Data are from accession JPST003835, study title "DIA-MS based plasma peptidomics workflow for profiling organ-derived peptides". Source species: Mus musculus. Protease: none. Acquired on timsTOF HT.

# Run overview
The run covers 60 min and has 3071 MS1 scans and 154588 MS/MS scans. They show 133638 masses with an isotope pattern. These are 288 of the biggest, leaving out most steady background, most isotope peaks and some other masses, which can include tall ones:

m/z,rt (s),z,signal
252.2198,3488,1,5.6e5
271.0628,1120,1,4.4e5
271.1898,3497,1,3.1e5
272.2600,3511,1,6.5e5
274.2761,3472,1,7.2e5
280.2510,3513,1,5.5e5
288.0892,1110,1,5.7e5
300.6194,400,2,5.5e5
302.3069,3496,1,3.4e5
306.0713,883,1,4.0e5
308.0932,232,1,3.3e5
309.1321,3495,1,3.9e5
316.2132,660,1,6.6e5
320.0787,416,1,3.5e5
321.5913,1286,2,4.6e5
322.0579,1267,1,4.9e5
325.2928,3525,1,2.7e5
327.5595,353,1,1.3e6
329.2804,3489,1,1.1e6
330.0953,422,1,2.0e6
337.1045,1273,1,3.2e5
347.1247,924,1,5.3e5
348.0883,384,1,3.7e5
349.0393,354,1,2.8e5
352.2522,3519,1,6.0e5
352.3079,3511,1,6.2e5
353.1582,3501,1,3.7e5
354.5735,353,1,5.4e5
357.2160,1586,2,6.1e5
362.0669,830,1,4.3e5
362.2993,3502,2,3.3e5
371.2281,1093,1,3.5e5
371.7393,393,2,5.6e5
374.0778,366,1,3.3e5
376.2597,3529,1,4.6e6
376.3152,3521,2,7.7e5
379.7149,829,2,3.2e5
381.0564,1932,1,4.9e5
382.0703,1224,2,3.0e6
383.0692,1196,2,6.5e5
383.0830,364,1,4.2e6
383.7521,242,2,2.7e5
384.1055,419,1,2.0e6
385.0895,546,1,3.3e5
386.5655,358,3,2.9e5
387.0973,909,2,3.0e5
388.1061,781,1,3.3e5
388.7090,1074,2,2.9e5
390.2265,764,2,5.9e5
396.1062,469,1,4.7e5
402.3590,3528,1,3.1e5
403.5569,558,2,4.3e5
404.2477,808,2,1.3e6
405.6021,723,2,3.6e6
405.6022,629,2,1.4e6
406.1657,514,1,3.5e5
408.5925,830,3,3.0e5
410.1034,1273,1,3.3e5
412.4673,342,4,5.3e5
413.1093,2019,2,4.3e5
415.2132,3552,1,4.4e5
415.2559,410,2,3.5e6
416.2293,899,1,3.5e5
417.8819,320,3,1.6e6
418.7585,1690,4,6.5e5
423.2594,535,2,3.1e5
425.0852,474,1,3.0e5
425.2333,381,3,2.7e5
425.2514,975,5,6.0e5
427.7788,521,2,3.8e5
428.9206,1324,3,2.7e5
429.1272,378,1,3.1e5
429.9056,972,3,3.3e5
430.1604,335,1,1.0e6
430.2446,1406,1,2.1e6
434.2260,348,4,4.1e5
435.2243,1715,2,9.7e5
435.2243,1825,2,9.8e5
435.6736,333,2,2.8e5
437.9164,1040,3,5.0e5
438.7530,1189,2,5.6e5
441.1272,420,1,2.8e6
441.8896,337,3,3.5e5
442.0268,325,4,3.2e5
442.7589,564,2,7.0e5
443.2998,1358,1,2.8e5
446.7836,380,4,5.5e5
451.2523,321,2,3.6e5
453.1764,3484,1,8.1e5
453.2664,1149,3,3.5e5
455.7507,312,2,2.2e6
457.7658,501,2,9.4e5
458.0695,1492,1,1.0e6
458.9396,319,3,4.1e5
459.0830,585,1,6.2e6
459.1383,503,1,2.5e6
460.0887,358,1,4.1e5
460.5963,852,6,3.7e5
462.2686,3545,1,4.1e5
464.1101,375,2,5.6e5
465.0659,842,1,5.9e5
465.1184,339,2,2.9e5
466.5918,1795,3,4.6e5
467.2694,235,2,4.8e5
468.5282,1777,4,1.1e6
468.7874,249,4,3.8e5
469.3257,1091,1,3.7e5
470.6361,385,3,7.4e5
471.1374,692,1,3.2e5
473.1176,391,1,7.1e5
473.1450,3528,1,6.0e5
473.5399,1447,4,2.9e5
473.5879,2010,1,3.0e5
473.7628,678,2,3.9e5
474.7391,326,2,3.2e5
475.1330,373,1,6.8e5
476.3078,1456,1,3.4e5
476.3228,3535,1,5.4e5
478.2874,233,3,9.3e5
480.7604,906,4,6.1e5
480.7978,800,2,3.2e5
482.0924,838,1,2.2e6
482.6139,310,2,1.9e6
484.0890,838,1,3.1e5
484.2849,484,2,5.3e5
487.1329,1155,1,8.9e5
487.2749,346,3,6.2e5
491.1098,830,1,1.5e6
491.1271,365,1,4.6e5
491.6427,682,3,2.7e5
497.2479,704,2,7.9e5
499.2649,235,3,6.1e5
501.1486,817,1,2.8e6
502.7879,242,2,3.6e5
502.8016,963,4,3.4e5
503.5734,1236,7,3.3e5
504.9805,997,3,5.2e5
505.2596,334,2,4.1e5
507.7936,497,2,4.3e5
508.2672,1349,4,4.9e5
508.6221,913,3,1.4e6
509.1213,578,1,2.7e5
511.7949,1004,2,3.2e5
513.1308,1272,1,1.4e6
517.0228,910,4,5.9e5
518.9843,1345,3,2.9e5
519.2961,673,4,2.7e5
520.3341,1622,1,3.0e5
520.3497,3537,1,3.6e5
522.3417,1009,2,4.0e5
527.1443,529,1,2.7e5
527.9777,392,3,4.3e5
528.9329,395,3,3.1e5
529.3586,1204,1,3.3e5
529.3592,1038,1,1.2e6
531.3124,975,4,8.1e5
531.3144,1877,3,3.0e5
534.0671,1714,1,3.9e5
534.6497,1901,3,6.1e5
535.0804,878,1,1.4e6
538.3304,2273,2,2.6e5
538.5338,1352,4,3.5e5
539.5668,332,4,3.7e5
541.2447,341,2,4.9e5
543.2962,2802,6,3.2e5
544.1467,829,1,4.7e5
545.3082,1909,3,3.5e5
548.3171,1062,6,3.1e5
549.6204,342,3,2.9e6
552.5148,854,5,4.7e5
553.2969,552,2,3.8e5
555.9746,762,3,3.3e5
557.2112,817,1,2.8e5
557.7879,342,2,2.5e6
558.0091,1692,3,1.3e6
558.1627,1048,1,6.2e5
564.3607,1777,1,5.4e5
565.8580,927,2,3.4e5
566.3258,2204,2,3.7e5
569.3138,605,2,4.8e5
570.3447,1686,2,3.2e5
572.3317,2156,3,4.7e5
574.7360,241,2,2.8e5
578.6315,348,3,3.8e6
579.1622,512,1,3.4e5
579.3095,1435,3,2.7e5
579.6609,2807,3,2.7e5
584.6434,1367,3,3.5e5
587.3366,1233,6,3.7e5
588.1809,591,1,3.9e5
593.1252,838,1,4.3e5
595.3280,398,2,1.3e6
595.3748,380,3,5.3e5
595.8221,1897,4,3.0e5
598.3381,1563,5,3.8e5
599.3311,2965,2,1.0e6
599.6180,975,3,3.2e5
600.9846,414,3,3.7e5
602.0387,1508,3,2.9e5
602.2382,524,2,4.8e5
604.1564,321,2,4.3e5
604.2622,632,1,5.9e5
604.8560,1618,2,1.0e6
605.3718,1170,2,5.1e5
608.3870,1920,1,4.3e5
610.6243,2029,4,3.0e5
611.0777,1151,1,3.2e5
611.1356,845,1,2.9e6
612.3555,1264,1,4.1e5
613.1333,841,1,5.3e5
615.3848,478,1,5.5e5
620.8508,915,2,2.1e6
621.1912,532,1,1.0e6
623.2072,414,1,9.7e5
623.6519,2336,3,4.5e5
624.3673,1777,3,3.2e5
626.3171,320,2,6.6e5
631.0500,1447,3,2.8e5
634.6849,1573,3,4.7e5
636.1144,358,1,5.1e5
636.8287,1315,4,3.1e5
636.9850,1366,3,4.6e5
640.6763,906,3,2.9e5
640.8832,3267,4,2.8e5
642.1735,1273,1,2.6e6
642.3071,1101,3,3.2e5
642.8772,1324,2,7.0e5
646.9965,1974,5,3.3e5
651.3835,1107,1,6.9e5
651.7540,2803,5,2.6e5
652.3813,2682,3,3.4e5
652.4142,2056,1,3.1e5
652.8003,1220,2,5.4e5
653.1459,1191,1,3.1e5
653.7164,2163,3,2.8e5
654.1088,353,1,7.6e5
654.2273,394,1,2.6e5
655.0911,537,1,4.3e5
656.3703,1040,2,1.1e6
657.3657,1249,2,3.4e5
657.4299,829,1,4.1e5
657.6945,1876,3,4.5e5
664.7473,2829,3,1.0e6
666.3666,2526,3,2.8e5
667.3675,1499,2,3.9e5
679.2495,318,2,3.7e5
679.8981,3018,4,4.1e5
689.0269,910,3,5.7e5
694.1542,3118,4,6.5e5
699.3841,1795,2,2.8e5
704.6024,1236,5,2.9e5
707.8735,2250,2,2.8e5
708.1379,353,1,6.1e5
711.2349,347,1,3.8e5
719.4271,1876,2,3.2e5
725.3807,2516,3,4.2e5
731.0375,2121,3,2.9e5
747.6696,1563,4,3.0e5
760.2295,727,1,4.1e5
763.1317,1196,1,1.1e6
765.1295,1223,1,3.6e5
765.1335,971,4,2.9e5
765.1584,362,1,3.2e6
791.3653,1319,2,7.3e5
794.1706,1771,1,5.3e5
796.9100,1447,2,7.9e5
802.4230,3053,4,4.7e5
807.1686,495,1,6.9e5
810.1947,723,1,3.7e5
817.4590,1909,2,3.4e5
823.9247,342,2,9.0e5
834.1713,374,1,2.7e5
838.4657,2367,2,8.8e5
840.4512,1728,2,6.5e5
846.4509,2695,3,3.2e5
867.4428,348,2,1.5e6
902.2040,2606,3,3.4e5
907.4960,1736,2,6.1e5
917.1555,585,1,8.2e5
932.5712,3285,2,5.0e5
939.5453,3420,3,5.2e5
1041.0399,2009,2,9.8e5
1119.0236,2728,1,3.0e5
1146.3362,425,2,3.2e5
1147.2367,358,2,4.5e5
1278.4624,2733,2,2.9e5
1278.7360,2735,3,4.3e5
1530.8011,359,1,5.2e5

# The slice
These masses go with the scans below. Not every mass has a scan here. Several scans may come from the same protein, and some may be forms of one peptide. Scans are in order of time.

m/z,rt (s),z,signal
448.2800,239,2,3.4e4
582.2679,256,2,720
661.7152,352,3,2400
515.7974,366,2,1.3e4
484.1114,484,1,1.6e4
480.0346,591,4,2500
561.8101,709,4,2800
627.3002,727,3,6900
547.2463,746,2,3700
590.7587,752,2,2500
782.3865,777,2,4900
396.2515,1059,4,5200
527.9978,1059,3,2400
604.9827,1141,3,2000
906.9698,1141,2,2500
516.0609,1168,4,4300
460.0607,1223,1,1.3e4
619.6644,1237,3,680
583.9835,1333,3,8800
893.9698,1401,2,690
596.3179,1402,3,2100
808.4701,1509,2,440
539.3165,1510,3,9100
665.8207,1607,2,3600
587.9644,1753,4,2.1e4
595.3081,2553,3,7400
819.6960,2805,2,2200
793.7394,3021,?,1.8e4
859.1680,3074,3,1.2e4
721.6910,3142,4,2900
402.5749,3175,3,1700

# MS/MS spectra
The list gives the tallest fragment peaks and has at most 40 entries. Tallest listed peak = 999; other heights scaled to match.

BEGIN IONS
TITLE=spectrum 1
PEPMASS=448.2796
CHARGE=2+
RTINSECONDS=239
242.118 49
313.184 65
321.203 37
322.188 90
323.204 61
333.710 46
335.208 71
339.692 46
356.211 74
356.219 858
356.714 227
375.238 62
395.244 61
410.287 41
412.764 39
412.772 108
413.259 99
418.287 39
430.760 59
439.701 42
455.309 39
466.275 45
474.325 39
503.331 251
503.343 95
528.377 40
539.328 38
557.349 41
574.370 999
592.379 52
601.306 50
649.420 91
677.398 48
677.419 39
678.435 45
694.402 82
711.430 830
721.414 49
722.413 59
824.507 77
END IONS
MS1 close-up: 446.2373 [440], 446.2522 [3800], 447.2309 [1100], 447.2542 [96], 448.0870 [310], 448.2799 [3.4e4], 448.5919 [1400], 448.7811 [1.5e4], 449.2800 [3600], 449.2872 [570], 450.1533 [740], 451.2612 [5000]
Matched peaks: 375.238 = y3 +RVT | 503.331 = y4 +K | 574.370 = y5 +A | 711.430 = y6 +H | 356.219 = y6++ | 824.507 = y7 +I | 412.764 = y7++ | 322.188 = b3 +AIH | 677.419 = b6 +AKR | 557.349 = y5-NH3 | 694.402 = y6-NH3 | 455.309 = internal-AKRV
Top candidate: AIHAKRVT
Confidence: very high
Source protein: Histone H3.3 (H3-3a, P84244) (or a close relative)

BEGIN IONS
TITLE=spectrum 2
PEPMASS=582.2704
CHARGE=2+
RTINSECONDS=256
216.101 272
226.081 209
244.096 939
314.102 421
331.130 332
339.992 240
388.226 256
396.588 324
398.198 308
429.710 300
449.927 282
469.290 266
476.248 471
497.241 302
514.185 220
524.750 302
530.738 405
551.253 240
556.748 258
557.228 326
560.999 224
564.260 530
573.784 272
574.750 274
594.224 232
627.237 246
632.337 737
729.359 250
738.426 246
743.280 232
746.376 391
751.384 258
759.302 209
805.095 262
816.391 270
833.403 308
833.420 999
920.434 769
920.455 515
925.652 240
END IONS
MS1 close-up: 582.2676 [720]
Matched peaks: 476.248 = y5 | 632.337 = y7 +GV | 746.376 = y8 +N | 833.403 = y9 +S | 920.434 = y10 +S | 244.096 = b2 +NE | 331.130 = b3 +S | 729.359 = y8-NH3 | 816.391 = y9-NH3 | 226.081 = b2-H2O | 314.102 = b3-NH3 | 514.185 = b5-H2O | 216.101 = a2
Top candidate: NESSNGVSANGK
Confidence: high
Source protein: Glycogen phosphorylase, liver form (Pygl, Q9ET01)

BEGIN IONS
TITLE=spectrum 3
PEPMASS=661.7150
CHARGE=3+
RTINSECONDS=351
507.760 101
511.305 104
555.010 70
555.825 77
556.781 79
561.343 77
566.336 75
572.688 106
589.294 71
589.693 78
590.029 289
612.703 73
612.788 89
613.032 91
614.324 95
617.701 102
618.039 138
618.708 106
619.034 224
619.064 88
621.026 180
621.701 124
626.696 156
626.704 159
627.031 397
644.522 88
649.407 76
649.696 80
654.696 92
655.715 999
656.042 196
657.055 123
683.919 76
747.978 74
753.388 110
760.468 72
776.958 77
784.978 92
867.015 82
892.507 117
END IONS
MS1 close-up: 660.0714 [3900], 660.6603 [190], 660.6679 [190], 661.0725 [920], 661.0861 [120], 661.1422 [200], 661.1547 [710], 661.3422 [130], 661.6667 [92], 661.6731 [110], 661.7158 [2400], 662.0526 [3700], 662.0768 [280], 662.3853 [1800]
Matched peaks: 760.468 = y7 | 784.978 = y15++ | 655.715 = parent-H2O+++ | 656.042 = parent-NH3+++
Top candidate: ESPTPKAKKAANAKKDLVS
Confidence: low
Source protein: Tetranectin (Clec3b, P43025), if the peptide is right

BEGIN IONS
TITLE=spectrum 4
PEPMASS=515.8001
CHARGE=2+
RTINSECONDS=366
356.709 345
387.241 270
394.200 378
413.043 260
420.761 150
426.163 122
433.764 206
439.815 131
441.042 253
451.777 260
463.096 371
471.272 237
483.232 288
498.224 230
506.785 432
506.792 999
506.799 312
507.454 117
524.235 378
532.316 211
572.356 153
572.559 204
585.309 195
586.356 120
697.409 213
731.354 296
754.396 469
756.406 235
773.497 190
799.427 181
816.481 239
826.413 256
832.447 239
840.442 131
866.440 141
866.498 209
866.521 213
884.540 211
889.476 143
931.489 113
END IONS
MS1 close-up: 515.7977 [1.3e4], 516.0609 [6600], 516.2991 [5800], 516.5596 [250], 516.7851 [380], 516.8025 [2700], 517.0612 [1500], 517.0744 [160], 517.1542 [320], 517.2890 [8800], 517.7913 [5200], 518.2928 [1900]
Matched peaks: no ion series assigned
Top candidate: unidentified

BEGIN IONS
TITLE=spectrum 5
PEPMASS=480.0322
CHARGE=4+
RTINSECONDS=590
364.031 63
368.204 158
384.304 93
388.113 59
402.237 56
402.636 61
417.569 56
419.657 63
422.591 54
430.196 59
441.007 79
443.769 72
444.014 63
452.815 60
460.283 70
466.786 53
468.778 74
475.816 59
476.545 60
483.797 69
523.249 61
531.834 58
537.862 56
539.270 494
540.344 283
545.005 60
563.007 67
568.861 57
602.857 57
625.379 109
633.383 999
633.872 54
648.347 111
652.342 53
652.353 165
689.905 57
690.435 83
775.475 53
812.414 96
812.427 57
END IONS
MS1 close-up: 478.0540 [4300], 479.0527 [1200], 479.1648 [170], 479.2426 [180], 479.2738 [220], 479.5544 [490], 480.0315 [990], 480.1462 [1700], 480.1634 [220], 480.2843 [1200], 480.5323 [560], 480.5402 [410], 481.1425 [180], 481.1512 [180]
Matched peaks: 483.797 = y7++ | 540.344 = y8++ +I | 633.383 = y9++ +W | 422.591 = y9+++ | 460.283 = y10+++ +I | 441.007 = y14++++ | 368.204 = b3 +RPN | 539.270 = b5 +NG | 652.353 = b6 +I | 545.005 = b13+++ | 531.834 = y8-NH3++
Top candidate: RPNNGIWIKLKRRHE
Confidence: high
Source protein: Cytochrome P450 4V2 (Cyp4v2, Q9DBW0)

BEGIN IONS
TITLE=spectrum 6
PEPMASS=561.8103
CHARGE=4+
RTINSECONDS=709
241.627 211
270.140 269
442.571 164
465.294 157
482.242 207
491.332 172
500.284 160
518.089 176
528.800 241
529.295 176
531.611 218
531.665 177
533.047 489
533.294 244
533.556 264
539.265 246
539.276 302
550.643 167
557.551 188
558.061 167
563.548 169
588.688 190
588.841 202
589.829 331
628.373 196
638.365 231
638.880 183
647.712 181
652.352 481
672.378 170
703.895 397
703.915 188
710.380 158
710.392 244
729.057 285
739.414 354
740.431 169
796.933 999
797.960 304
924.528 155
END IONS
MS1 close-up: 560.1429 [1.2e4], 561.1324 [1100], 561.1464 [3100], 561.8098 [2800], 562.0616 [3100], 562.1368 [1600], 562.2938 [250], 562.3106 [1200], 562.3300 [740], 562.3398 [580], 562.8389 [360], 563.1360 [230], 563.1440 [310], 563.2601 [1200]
Relative to scan 5, this peptide measures about 327.11 Da heavier. Recurring here: that scan's b5 and b6. Shifted by that mass, divided by the ion's charge: scan 5's y8++ to 703.895 (y11++ here), y9++ to 796.933 (y12++ here).
Matched peaks: 703.895 = y11++ | 796.933 = y12++ +W | 482.242 = b4 | 241.627 = b4++ | 539.265 = b5 +G | 270.140 = b5++ | 652.352 = b6 +I | 710.392 = b17+++ | 557.551 = parent-NH3++++
Top candidate: RPNNGIWIKLKRRHEDDP
Confidence: high
Source protein: Cytochrome P450 4V2 (Cyp4v2, Q9DBW0)

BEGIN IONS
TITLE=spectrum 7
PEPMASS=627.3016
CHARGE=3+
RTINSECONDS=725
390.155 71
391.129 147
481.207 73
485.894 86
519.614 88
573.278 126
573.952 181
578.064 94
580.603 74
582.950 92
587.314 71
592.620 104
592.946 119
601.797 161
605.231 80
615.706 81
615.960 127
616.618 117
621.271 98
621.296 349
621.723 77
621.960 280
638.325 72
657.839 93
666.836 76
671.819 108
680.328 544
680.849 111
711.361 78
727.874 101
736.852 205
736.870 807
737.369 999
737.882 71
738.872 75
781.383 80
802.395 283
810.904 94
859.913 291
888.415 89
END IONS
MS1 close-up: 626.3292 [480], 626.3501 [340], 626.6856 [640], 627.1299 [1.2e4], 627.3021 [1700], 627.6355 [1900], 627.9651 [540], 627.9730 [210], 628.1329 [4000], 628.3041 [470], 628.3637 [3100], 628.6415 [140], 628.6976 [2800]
Matched peaks: 781.383 = b6 | 680.328 = b11++ | 736.870 = b12++ +I | 802.395 = b13++ +M | 391.129 = y4-NH3 | 671.819 = b11-NH3++ | 727.874 = b12-H2O++ | 621.296 = parent-H2O+++ | 737.369 = b12++ isotope
Top candidate: RMVEHQKEYSAIMNGS
Confidence: high
Source protein: FGGY carbohydrate kinase domain-containing protein (Fggy, A2AJL3)

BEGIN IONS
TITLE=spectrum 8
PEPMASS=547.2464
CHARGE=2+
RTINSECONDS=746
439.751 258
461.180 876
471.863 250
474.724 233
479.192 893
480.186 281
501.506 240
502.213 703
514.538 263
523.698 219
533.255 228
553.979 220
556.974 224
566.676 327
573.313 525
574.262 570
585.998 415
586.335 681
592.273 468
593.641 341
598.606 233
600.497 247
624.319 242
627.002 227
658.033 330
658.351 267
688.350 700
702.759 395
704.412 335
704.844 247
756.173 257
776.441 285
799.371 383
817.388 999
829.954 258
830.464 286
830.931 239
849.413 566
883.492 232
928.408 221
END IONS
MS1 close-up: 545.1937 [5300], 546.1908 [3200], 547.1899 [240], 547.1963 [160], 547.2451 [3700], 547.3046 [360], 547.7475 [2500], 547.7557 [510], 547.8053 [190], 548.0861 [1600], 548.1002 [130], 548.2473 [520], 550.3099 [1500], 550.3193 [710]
Matched peaks: 502.213 = y4 | 849.413 = y7 +PHL | 479.192 = b4 | 592.273 = b5 +L | 817.388 = b7 +PQ | 461.180 = b4-H2O | 574.262 = b5-H2O | 799.371 = b7-H2O | 928.408 = b8-H2O | 573.313 = internal-PHLPQ
Top candidate: EDPHLPQEE
Confidence: very high
Source protein: 2-oxoisovalerate dehydrogenase subunit alpha, mitochondrial (Bckdha, P50136)

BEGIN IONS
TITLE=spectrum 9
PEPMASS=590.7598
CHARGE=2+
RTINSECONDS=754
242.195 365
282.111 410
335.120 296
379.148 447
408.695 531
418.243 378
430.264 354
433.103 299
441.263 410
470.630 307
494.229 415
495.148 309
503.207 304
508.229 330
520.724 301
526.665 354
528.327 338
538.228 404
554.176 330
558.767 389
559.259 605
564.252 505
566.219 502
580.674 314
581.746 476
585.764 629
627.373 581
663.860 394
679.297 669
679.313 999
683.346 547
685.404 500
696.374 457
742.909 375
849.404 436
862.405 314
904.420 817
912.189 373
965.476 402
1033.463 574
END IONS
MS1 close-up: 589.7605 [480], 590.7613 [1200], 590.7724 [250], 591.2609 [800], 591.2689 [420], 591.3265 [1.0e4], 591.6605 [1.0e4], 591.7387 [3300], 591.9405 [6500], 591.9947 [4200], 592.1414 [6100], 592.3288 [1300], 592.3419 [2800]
Relative to scan 8, this peptide measures about 87.03 Da heavier. Shared peaks include that scan's y7. Shifted by that mass: that scan's b4 to 566.219 (b5 here), b5 to 679.297 (b6 here), b7 to 904.420 (b8 here).
Matched peaks: 849.404 = y7 | 566.219 = b5 | 679.297 = b6 +L | 904.420 = b8 +PQ | 1033.463 = b9 +E | 538.228 = y9-H2O++ | 508.229 = b9-H2O++ | 581.746 = parent-H2O++
Top candidate: SEDPHLPQEE
Confidence: very high
Source protein: 2-oxoisovalerate dehydrogenase subunit alpha, mitochondrial (Bckdha, P50136)

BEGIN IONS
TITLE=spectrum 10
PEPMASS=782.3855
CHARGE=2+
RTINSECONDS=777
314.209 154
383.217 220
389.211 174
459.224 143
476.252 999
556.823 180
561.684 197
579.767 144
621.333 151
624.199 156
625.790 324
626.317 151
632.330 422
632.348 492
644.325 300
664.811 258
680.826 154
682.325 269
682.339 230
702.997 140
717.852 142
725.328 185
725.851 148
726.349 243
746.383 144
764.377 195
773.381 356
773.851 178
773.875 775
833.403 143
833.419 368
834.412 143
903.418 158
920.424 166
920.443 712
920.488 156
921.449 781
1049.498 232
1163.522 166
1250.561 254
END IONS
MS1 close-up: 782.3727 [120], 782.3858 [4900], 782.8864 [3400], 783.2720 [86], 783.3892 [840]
Compared with scan 2, this peptide measures about 400.23 Da heavier. Shared peaks include scan 2's y5, y7, y8, y9 and y10. Shifted by that mass: that scan's b2 to 644.325 (b6 here).
Matched peaks: 389.211 = y4 | 476.252 = y5 +S | 632.330 = y7 +GV | 746.383 = y8 +N | 833.419 = y9 +S | 920.443 = y10 +S | 1049.498 = y11 +E | 1163.522 = y12 +N | 1250.561 = y13 +S | 625.790 = y13++ | 682.325 = y14++ +L | 725.851 = y15++ +S | 314.209 = b3 +ISL | 644.325 = b6 +SNE | 459.224 = y5-NH3 | 903.418 = y10-NH3 | 626.317 = b6-H2O | 773.381 = parent-H2O++ | 773.875 = parent-NH3++ | 726.349 = y15++ isotope | 921.449 = y10 isotope
Top candidate: ISLSNESSNGVSANGK
Confidence: very high
Source protein: Glycogen phosphorylase, liver form (Pygl, Q9ET01)

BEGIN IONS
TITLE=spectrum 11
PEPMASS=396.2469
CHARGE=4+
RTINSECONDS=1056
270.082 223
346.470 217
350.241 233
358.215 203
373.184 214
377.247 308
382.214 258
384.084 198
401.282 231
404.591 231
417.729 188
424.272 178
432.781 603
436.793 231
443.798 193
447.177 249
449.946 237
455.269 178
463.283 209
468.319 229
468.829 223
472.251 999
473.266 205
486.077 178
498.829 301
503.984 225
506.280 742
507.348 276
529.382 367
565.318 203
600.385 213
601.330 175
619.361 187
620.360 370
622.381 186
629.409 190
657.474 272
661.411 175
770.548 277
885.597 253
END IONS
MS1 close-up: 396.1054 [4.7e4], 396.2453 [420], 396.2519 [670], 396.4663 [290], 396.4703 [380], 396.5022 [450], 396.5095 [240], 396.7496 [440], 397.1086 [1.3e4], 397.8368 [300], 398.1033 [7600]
Matched peaks: 401.282 = y3 +LLR | 529.382 = y4 +K | 657.474 = y5 +K | 770.548 = y6 +L | 885.597 = y7 +D | 507.348 = y8++ +K | 472.251 = b4 | 498.829 = y8-NH3++
Top candidate: RISDPKDLKKLLR
Confidence: high
Source protein: Protein disulfide-isomerase A5 (Pdia5, Q921X9)

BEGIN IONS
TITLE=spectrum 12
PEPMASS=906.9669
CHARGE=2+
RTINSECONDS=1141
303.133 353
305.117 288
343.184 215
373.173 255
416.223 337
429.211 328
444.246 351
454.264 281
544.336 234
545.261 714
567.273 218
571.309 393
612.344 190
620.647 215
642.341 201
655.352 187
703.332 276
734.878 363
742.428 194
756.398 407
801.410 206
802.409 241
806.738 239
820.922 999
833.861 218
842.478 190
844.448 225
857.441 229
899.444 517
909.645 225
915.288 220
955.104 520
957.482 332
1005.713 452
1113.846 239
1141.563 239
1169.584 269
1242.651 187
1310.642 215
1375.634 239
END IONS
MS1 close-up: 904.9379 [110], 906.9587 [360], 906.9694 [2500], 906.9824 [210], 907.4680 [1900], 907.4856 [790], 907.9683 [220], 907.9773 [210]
Matched peaks: 545.261 = y5 | 802.409 = y7 +KE | 899.444 = y8 +P | 1141.563 = y10 +EI | 756.398 = y14++ | 373.173 = b4 | 571.309 = b6 +VV | 801.410 = b8 +TE | 820.922 = b15++
Top candidate: TAEAVVTEIPKEEKDPG
Confidence: very high
Source protein: 60 kDa heat shock protein, mitochondrial (Hspd1, P63038)

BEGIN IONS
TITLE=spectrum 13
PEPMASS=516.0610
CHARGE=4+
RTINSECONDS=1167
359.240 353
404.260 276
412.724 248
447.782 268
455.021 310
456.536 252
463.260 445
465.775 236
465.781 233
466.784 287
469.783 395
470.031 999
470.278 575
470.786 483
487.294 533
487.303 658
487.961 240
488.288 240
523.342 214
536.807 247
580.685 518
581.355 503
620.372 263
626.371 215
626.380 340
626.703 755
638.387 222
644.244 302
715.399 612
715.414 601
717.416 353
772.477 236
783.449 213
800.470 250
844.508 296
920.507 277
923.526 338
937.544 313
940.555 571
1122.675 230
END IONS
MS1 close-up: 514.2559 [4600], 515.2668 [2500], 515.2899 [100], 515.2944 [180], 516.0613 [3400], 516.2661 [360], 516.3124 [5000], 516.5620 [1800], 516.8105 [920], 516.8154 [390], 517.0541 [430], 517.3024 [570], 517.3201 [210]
Matched peaks: 359.240 = y3 +LAR | 487.294 = y4 +Q | 715.414 = y6 +DI | 940.555 = y8 +PK | 470.786 = y8++ | 580.685 = y15+++ | 626.371 = y16+++ +H | 470.031 = y16++++ | 470.278 = y4-NH3 | 923.526 = y8-NH3 | 487.303 = b9-NH3++
Top candidate: AIHAKRVTIMPKDIQLAR
Confidence: high
Source protein: Histone H3.3 (H3-3a, P84244) (or a close relative)

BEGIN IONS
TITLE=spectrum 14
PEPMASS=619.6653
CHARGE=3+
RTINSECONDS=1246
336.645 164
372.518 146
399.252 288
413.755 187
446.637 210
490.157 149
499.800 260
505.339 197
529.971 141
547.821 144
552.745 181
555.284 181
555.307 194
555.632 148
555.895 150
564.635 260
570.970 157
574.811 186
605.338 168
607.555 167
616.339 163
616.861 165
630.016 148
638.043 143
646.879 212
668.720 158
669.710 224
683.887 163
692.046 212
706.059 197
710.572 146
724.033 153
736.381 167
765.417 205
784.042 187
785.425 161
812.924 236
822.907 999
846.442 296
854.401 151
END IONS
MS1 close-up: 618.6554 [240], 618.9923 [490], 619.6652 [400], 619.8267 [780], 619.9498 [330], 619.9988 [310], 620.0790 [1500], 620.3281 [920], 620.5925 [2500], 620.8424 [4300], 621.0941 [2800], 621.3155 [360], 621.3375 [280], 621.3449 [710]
Matched peaks: 822.907 = y13++ | 547.821 = b10++ | 846.442 = b14++ | 616.861 = b11-H2O++
Top candidate: LVKDRNVATPRDYYF
Confidence: low
Source protein: Glycogen phosphorylase, liver form (Pygl, Q9ET01) (or a close relative), if the peptide is right

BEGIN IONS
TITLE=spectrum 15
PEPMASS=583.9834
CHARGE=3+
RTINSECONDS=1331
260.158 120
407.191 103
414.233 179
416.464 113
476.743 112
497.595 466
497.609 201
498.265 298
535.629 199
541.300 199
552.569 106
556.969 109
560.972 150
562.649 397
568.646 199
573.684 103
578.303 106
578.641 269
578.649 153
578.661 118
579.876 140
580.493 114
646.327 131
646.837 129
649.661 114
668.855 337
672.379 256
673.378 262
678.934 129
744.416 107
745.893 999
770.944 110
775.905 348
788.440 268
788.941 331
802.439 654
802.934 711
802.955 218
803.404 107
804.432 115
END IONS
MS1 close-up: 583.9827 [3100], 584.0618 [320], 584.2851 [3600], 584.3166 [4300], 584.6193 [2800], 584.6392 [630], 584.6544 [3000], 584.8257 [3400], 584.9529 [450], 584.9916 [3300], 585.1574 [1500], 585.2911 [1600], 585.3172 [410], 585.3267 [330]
Matched peaks: 260.158 = y2 +LQ | 407.191 = y3 +M(+15.99) | 668.855 = y12++ | 775.905 = y14++ +DV | 414.233 = b4 | 672.379 = b13++ | 745.893 = b14++ +M(+15.99) | 802.439 = b15++ +L | 562.649 = parent-CH4SO+++ | 578.303 = parent-NH3+++ | 802.934 = b15++ isotope
Top candidate: AKDVKFGADARALM(+15.99)LQ
Confidence: high
Source protein: 60 kDa heat shock protein, mitochondrial (Hspd1, P63038)

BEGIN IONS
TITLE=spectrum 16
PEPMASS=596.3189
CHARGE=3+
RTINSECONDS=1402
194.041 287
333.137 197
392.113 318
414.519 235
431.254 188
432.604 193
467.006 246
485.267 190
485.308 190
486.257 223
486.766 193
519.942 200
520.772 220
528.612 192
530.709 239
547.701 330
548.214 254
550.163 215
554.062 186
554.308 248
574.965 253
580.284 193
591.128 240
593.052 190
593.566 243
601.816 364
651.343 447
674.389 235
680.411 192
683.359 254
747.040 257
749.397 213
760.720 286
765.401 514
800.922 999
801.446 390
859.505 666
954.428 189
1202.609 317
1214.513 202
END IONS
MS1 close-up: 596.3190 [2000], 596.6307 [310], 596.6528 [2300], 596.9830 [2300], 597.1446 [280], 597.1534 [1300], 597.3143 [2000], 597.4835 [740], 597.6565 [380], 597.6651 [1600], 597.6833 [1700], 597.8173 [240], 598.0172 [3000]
Matched peaks: 859.505 = y8 | 1202.609 = y11 +NND | 601.816 = y11++ | 651.343 = y12++ +V | 765.401 = y14++ +EV | 800.922 = y15++ +A | 486.257 = b5
Top candidate: SVAEVVNNDPMVGSKLK
Confidence: high
Source protein: Glycogen phosphorylase, liver form (Pygl, Q9ET01)

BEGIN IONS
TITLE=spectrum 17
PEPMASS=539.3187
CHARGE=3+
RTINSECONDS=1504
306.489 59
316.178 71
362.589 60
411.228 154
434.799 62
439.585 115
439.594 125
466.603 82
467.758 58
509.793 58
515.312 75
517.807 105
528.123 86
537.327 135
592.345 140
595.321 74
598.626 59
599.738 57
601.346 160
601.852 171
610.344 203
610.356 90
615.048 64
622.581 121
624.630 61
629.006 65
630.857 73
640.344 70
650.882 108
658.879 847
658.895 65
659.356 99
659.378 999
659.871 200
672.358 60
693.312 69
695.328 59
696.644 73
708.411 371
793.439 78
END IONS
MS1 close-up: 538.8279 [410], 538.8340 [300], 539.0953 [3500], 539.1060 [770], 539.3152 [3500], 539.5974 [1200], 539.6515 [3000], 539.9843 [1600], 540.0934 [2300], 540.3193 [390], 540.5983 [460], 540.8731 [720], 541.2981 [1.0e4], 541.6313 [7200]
Matched peaks: 537.327 = y4 | 793.439 = y7 +ANA | 610.344 = y11++ | 658.879 = y12++ +P | 439.585 = y12+++ | 708.411 = y13++ +V | 601.346 = y11-H2O++ | 601.852 = y11-H2O++ isotope | 659.378 = y12++ isotope
Top candidate: SIVPALEIANAHRKP
Confidence: high
Source protein: 60 kDa heat shock protein, mitochondrial (Hspd1, P63038)

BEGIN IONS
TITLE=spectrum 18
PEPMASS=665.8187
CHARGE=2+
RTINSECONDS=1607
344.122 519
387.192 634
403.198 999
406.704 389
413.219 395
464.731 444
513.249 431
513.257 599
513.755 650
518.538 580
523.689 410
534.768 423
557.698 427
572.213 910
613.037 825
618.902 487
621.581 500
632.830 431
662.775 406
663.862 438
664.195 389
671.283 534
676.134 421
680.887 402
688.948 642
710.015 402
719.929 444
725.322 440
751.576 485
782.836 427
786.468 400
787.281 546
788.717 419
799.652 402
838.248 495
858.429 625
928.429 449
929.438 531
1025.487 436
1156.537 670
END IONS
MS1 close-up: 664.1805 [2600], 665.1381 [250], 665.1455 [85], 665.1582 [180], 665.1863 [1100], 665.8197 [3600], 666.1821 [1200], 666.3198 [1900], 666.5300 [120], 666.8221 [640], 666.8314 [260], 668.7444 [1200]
Matched peaks: 403.198 = y4 | 387.192 = b4 | 928.429 = b9 | 1025.487 = b10 +P | 1156.537 = b11 +M
Top candidate: SVAEVVNNDPMVG
Confidence: high
Source protein: Glycogen phosphorylase, liver form (Pygl, Q9ET01)

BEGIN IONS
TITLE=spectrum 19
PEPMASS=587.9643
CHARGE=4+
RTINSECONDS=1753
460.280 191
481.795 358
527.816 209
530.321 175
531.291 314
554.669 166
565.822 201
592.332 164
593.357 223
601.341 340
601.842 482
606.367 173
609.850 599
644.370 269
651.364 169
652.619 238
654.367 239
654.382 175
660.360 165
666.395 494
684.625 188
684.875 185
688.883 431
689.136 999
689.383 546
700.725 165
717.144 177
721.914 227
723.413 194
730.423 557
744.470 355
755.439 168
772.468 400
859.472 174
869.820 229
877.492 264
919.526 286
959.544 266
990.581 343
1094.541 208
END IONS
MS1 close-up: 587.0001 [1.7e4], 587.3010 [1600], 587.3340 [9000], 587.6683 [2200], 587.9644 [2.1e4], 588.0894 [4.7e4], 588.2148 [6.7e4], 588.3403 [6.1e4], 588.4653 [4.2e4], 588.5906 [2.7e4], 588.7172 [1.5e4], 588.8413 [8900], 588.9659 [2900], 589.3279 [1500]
Matched peaks: 859.472 = b8
Top candidate: TLVILCCLLTGCCCCCCCCLCCG
Confidence: low
Source protein: DnaJ (Hsp40) homolog, subfamily C, member 5 gamma (Dnajc5g, Q8C632), if the peptide is right

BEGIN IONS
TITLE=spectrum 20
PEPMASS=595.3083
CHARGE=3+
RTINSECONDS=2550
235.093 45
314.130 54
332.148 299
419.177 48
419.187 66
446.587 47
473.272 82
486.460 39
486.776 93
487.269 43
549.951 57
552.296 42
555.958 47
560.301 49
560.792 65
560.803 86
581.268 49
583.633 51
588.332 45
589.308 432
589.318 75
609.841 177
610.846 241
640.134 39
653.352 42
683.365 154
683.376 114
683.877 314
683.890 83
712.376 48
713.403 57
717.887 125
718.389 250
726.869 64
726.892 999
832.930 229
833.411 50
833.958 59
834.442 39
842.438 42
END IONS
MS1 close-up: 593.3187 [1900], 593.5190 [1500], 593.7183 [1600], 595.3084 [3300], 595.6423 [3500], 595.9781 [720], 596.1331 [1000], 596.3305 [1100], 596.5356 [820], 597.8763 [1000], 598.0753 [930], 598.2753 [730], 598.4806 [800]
Matched peaks: 235.093 = y2 +DT | 332.148 = y3 +P | 419.177 = y4 +S | 486.776 = b8++ | 560.301 = b9++ +F | 609.841 = b10++ +V | 683.376 = b11++ +F | 726.892 = b12++ +S | 832.930 = b14++ +PD | 314.130 = y3-H2O | 842.438 = b7-NH3 | 717.887 = b12-H2O++ | 718.389 = b12-NH3++ | 589.308 = parent-H2O+++
Top candidate: RRPSTFNLFVFSPDT
Confidence: very high
Source protein: Alpha-L-iduronidase (Idua, P48441)

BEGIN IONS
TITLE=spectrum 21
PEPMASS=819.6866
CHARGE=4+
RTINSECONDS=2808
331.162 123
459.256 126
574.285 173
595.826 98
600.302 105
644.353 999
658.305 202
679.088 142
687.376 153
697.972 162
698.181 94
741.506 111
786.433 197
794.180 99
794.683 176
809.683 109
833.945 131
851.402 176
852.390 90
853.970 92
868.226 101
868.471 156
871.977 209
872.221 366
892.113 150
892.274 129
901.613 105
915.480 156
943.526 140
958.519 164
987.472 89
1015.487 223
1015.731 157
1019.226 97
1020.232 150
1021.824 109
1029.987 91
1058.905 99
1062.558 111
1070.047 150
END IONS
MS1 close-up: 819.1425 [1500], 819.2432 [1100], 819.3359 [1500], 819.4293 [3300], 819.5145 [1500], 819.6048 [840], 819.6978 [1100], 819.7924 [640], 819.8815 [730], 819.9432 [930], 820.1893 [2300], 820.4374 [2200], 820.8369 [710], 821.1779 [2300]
Matched peaks: no ion series assigned
Top candidate: unknown

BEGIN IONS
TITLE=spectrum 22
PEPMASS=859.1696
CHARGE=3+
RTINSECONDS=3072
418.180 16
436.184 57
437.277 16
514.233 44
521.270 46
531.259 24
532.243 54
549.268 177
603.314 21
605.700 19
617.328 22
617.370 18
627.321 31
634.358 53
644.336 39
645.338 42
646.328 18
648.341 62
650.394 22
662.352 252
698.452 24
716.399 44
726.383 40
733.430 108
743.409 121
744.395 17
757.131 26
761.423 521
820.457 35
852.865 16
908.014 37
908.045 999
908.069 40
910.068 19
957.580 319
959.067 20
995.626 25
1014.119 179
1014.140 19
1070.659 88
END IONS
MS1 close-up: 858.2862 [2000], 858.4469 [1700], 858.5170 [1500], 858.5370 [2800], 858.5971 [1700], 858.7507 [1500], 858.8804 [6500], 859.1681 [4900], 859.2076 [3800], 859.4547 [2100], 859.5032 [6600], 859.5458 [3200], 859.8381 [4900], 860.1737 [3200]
Matched peaks: 698.452 = y6 | 995.626 = y9 +PLS | 908.045 = y17++ | 957.580 = y18++ +V | 1014.119 = y19++ +L | 1070.659 = y20++ +L | 436.184 = b4 | 549.268 = b5 +L | 662.352 = b6 +L | 761.423 = b7 +V | 531.259 = b5-H2O | 532.243 = b5-NH3 | 644.336 = b6-H2O | 743.409 = b7-H2O | 744.395 = b7-NH3 | 521.270 = a5 | 634.358 = a6 | 733.430 = a7
Top candidate: GSYQLLVPPPEALSKPLSVPTRLL
Confidence: high
Source protein: Alanine--glyoxylate aminotransferase (Agxt, O35423)

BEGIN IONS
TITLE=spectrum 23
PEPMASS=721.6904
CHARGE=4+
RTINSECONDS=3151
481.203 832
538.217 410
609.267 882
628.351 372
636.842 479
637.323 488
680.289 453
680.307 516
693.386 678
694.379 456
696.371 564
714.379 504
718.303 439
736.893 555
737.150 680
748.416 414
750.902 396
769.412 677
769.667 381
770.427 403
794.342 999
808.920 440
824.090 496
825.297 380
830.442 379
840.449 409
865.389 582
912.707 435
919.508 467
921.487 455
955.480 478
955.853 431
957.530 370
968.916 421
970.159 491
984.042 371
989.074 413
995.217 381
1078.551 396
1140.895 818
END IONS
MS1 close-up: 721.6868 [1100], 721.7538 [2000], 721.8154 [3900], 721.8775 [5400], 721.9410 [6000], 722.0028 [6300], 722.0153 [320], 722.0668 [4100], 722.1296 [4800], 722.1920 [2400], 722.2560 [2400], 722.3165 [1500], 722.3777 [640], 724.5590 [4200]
Matched peaks: no ion series assigned
Top candidate: no reliable match

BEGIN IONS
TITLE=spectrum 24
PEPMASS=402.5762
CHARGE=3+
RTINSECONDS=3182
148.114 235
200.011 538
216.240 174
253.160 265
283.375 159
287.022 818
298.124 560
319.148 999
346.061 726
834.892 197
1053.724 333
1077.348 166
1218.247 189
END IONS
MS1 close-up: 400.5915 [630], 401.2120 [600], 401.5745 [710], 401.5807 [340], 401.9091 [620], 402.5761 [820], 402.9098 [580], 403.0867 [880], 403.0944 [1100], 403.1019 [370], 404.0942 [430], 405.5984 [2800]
Matched peaks: no ion series assigned
Top candidate: IATVMGKIFAVG-(-0.98)
Confidence: low
Source protein: Kelch-like protein 8 (Klhl8, P59280), if the peptide is right

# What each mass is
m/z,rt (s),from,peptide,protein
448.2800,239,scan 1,AIHAKRVT,H3-3a (or a close relative)
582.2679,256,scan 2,NESSNGVSANGK,Pygl
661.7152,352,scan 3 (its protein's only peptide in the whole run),ESPTPKAKKAANAKKDLVS (uncertain),"Clec3b, if the peptide is right (rests on one peptide)"
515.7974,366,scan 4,not assigned,-
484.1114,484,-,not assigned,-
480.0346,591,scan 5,RPNNGIWIKLKRRHE,Cyp4v2
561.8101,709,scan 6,RPNNGIWIKLKRRHEDDP,Cyp4v2
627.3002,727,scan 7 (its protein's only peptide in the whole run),RMVEHQKEYSAIMNGS,Fggy (rests on one peptide)
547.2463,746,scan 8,EDPHLPQEE,Bckdha
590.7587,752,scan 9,SEDPHLPQEE,Bckdha
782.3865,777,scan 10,ISLSNESSNGVSANGK,Pygl
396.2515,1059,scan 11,RISDPKDLKKLLR,Pdia5
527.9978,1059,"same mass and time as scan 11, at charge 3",RISDPKDLKKLLR,Pdia5
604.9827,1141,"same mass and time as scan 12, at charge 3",TAEAVVTEIPKEEKDPG,Hspd1
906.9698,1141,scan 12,TAEAVVTEIPKEEKDPG,Hspd1
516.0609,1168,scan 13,AIHAKRVTIMPKDIQLAR,H3-3a (or a close relative)
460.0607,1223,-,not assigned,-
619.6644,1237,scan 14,LVKDRNVATPRDYYF (uncertain),"Pygl (or a close relative), if the peptide is right"
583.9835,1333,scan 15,AKDVKFGADARALM(+15.99)LQ,Hspd1
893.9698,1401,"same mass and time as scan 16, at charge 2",SVAEVVNNDPMVGSKLK,Pygl
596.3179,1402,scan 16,SVAEVVNNDPMVGSKLK,Pygl
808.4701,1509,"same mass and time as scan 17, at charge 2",SIVPALEIANAHRKP,Hspd1
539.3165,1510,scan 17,SIVPALEIANAHRKP,Hspd1
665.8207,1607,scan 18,SVAEVVNNDPMVG,Pygl
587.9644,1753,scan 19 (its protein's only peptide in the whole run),TLVILCCLLTGCCCCCCCCLCCG (uncertain),"Dnajc5g, if the peptide is right (rests on one peptide)"
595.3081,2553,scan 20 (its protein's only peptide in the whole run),RRPSTFNLFVFSPDT,Idua (rests on one peptide)
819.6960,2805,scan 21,not assigned,-
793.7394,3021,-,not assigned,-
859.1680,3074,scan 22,GSYQLLVPPPEALSKPLSVPTRLL,Agxt
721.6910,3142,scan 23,not assigned,-
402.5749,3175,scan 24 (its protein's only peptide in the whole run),IATVMGKIFAVG-(-0.98) (only a guess),"Klhl8, if the peptide is right (rests on one peptide)"

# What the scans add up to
- Scans 1 and 13: 2 peptides of Histone H3.3 (H3-3a, P84244). These scans cover residues 112-129 of its 136 residues. Each could also come from a close relative.
- Scans 2, 10, 16 and 18: 4 peptides of Glycogen phosphorylase, liver form (Pygl, Q9ET01). These scans cover residues 626-642 and 835-850 of its 850 residues. Scan 14 may belong here too.
- Scans 5 and 6: 2 peptides of Cytochrome P450 4V2 (Cyp4v2, Q9DBW0). These scans cover residues 508-525 of its 525 residues.
- Scans 8 and 9: 2 peptides of 2-oxoisovalerate dehydrogenase subunit alpha, mitochondrial (Bckdha, P50136). These scans cover residues 89-98 of its 442 residues.
- Scans 12, 15 and 17: 3 peptides of 60 kDa heat shock protein, mitochondrial (Hspd1, P63038). These scans cover residues 27-42, 256-270 and 541-557 of its 573 residues.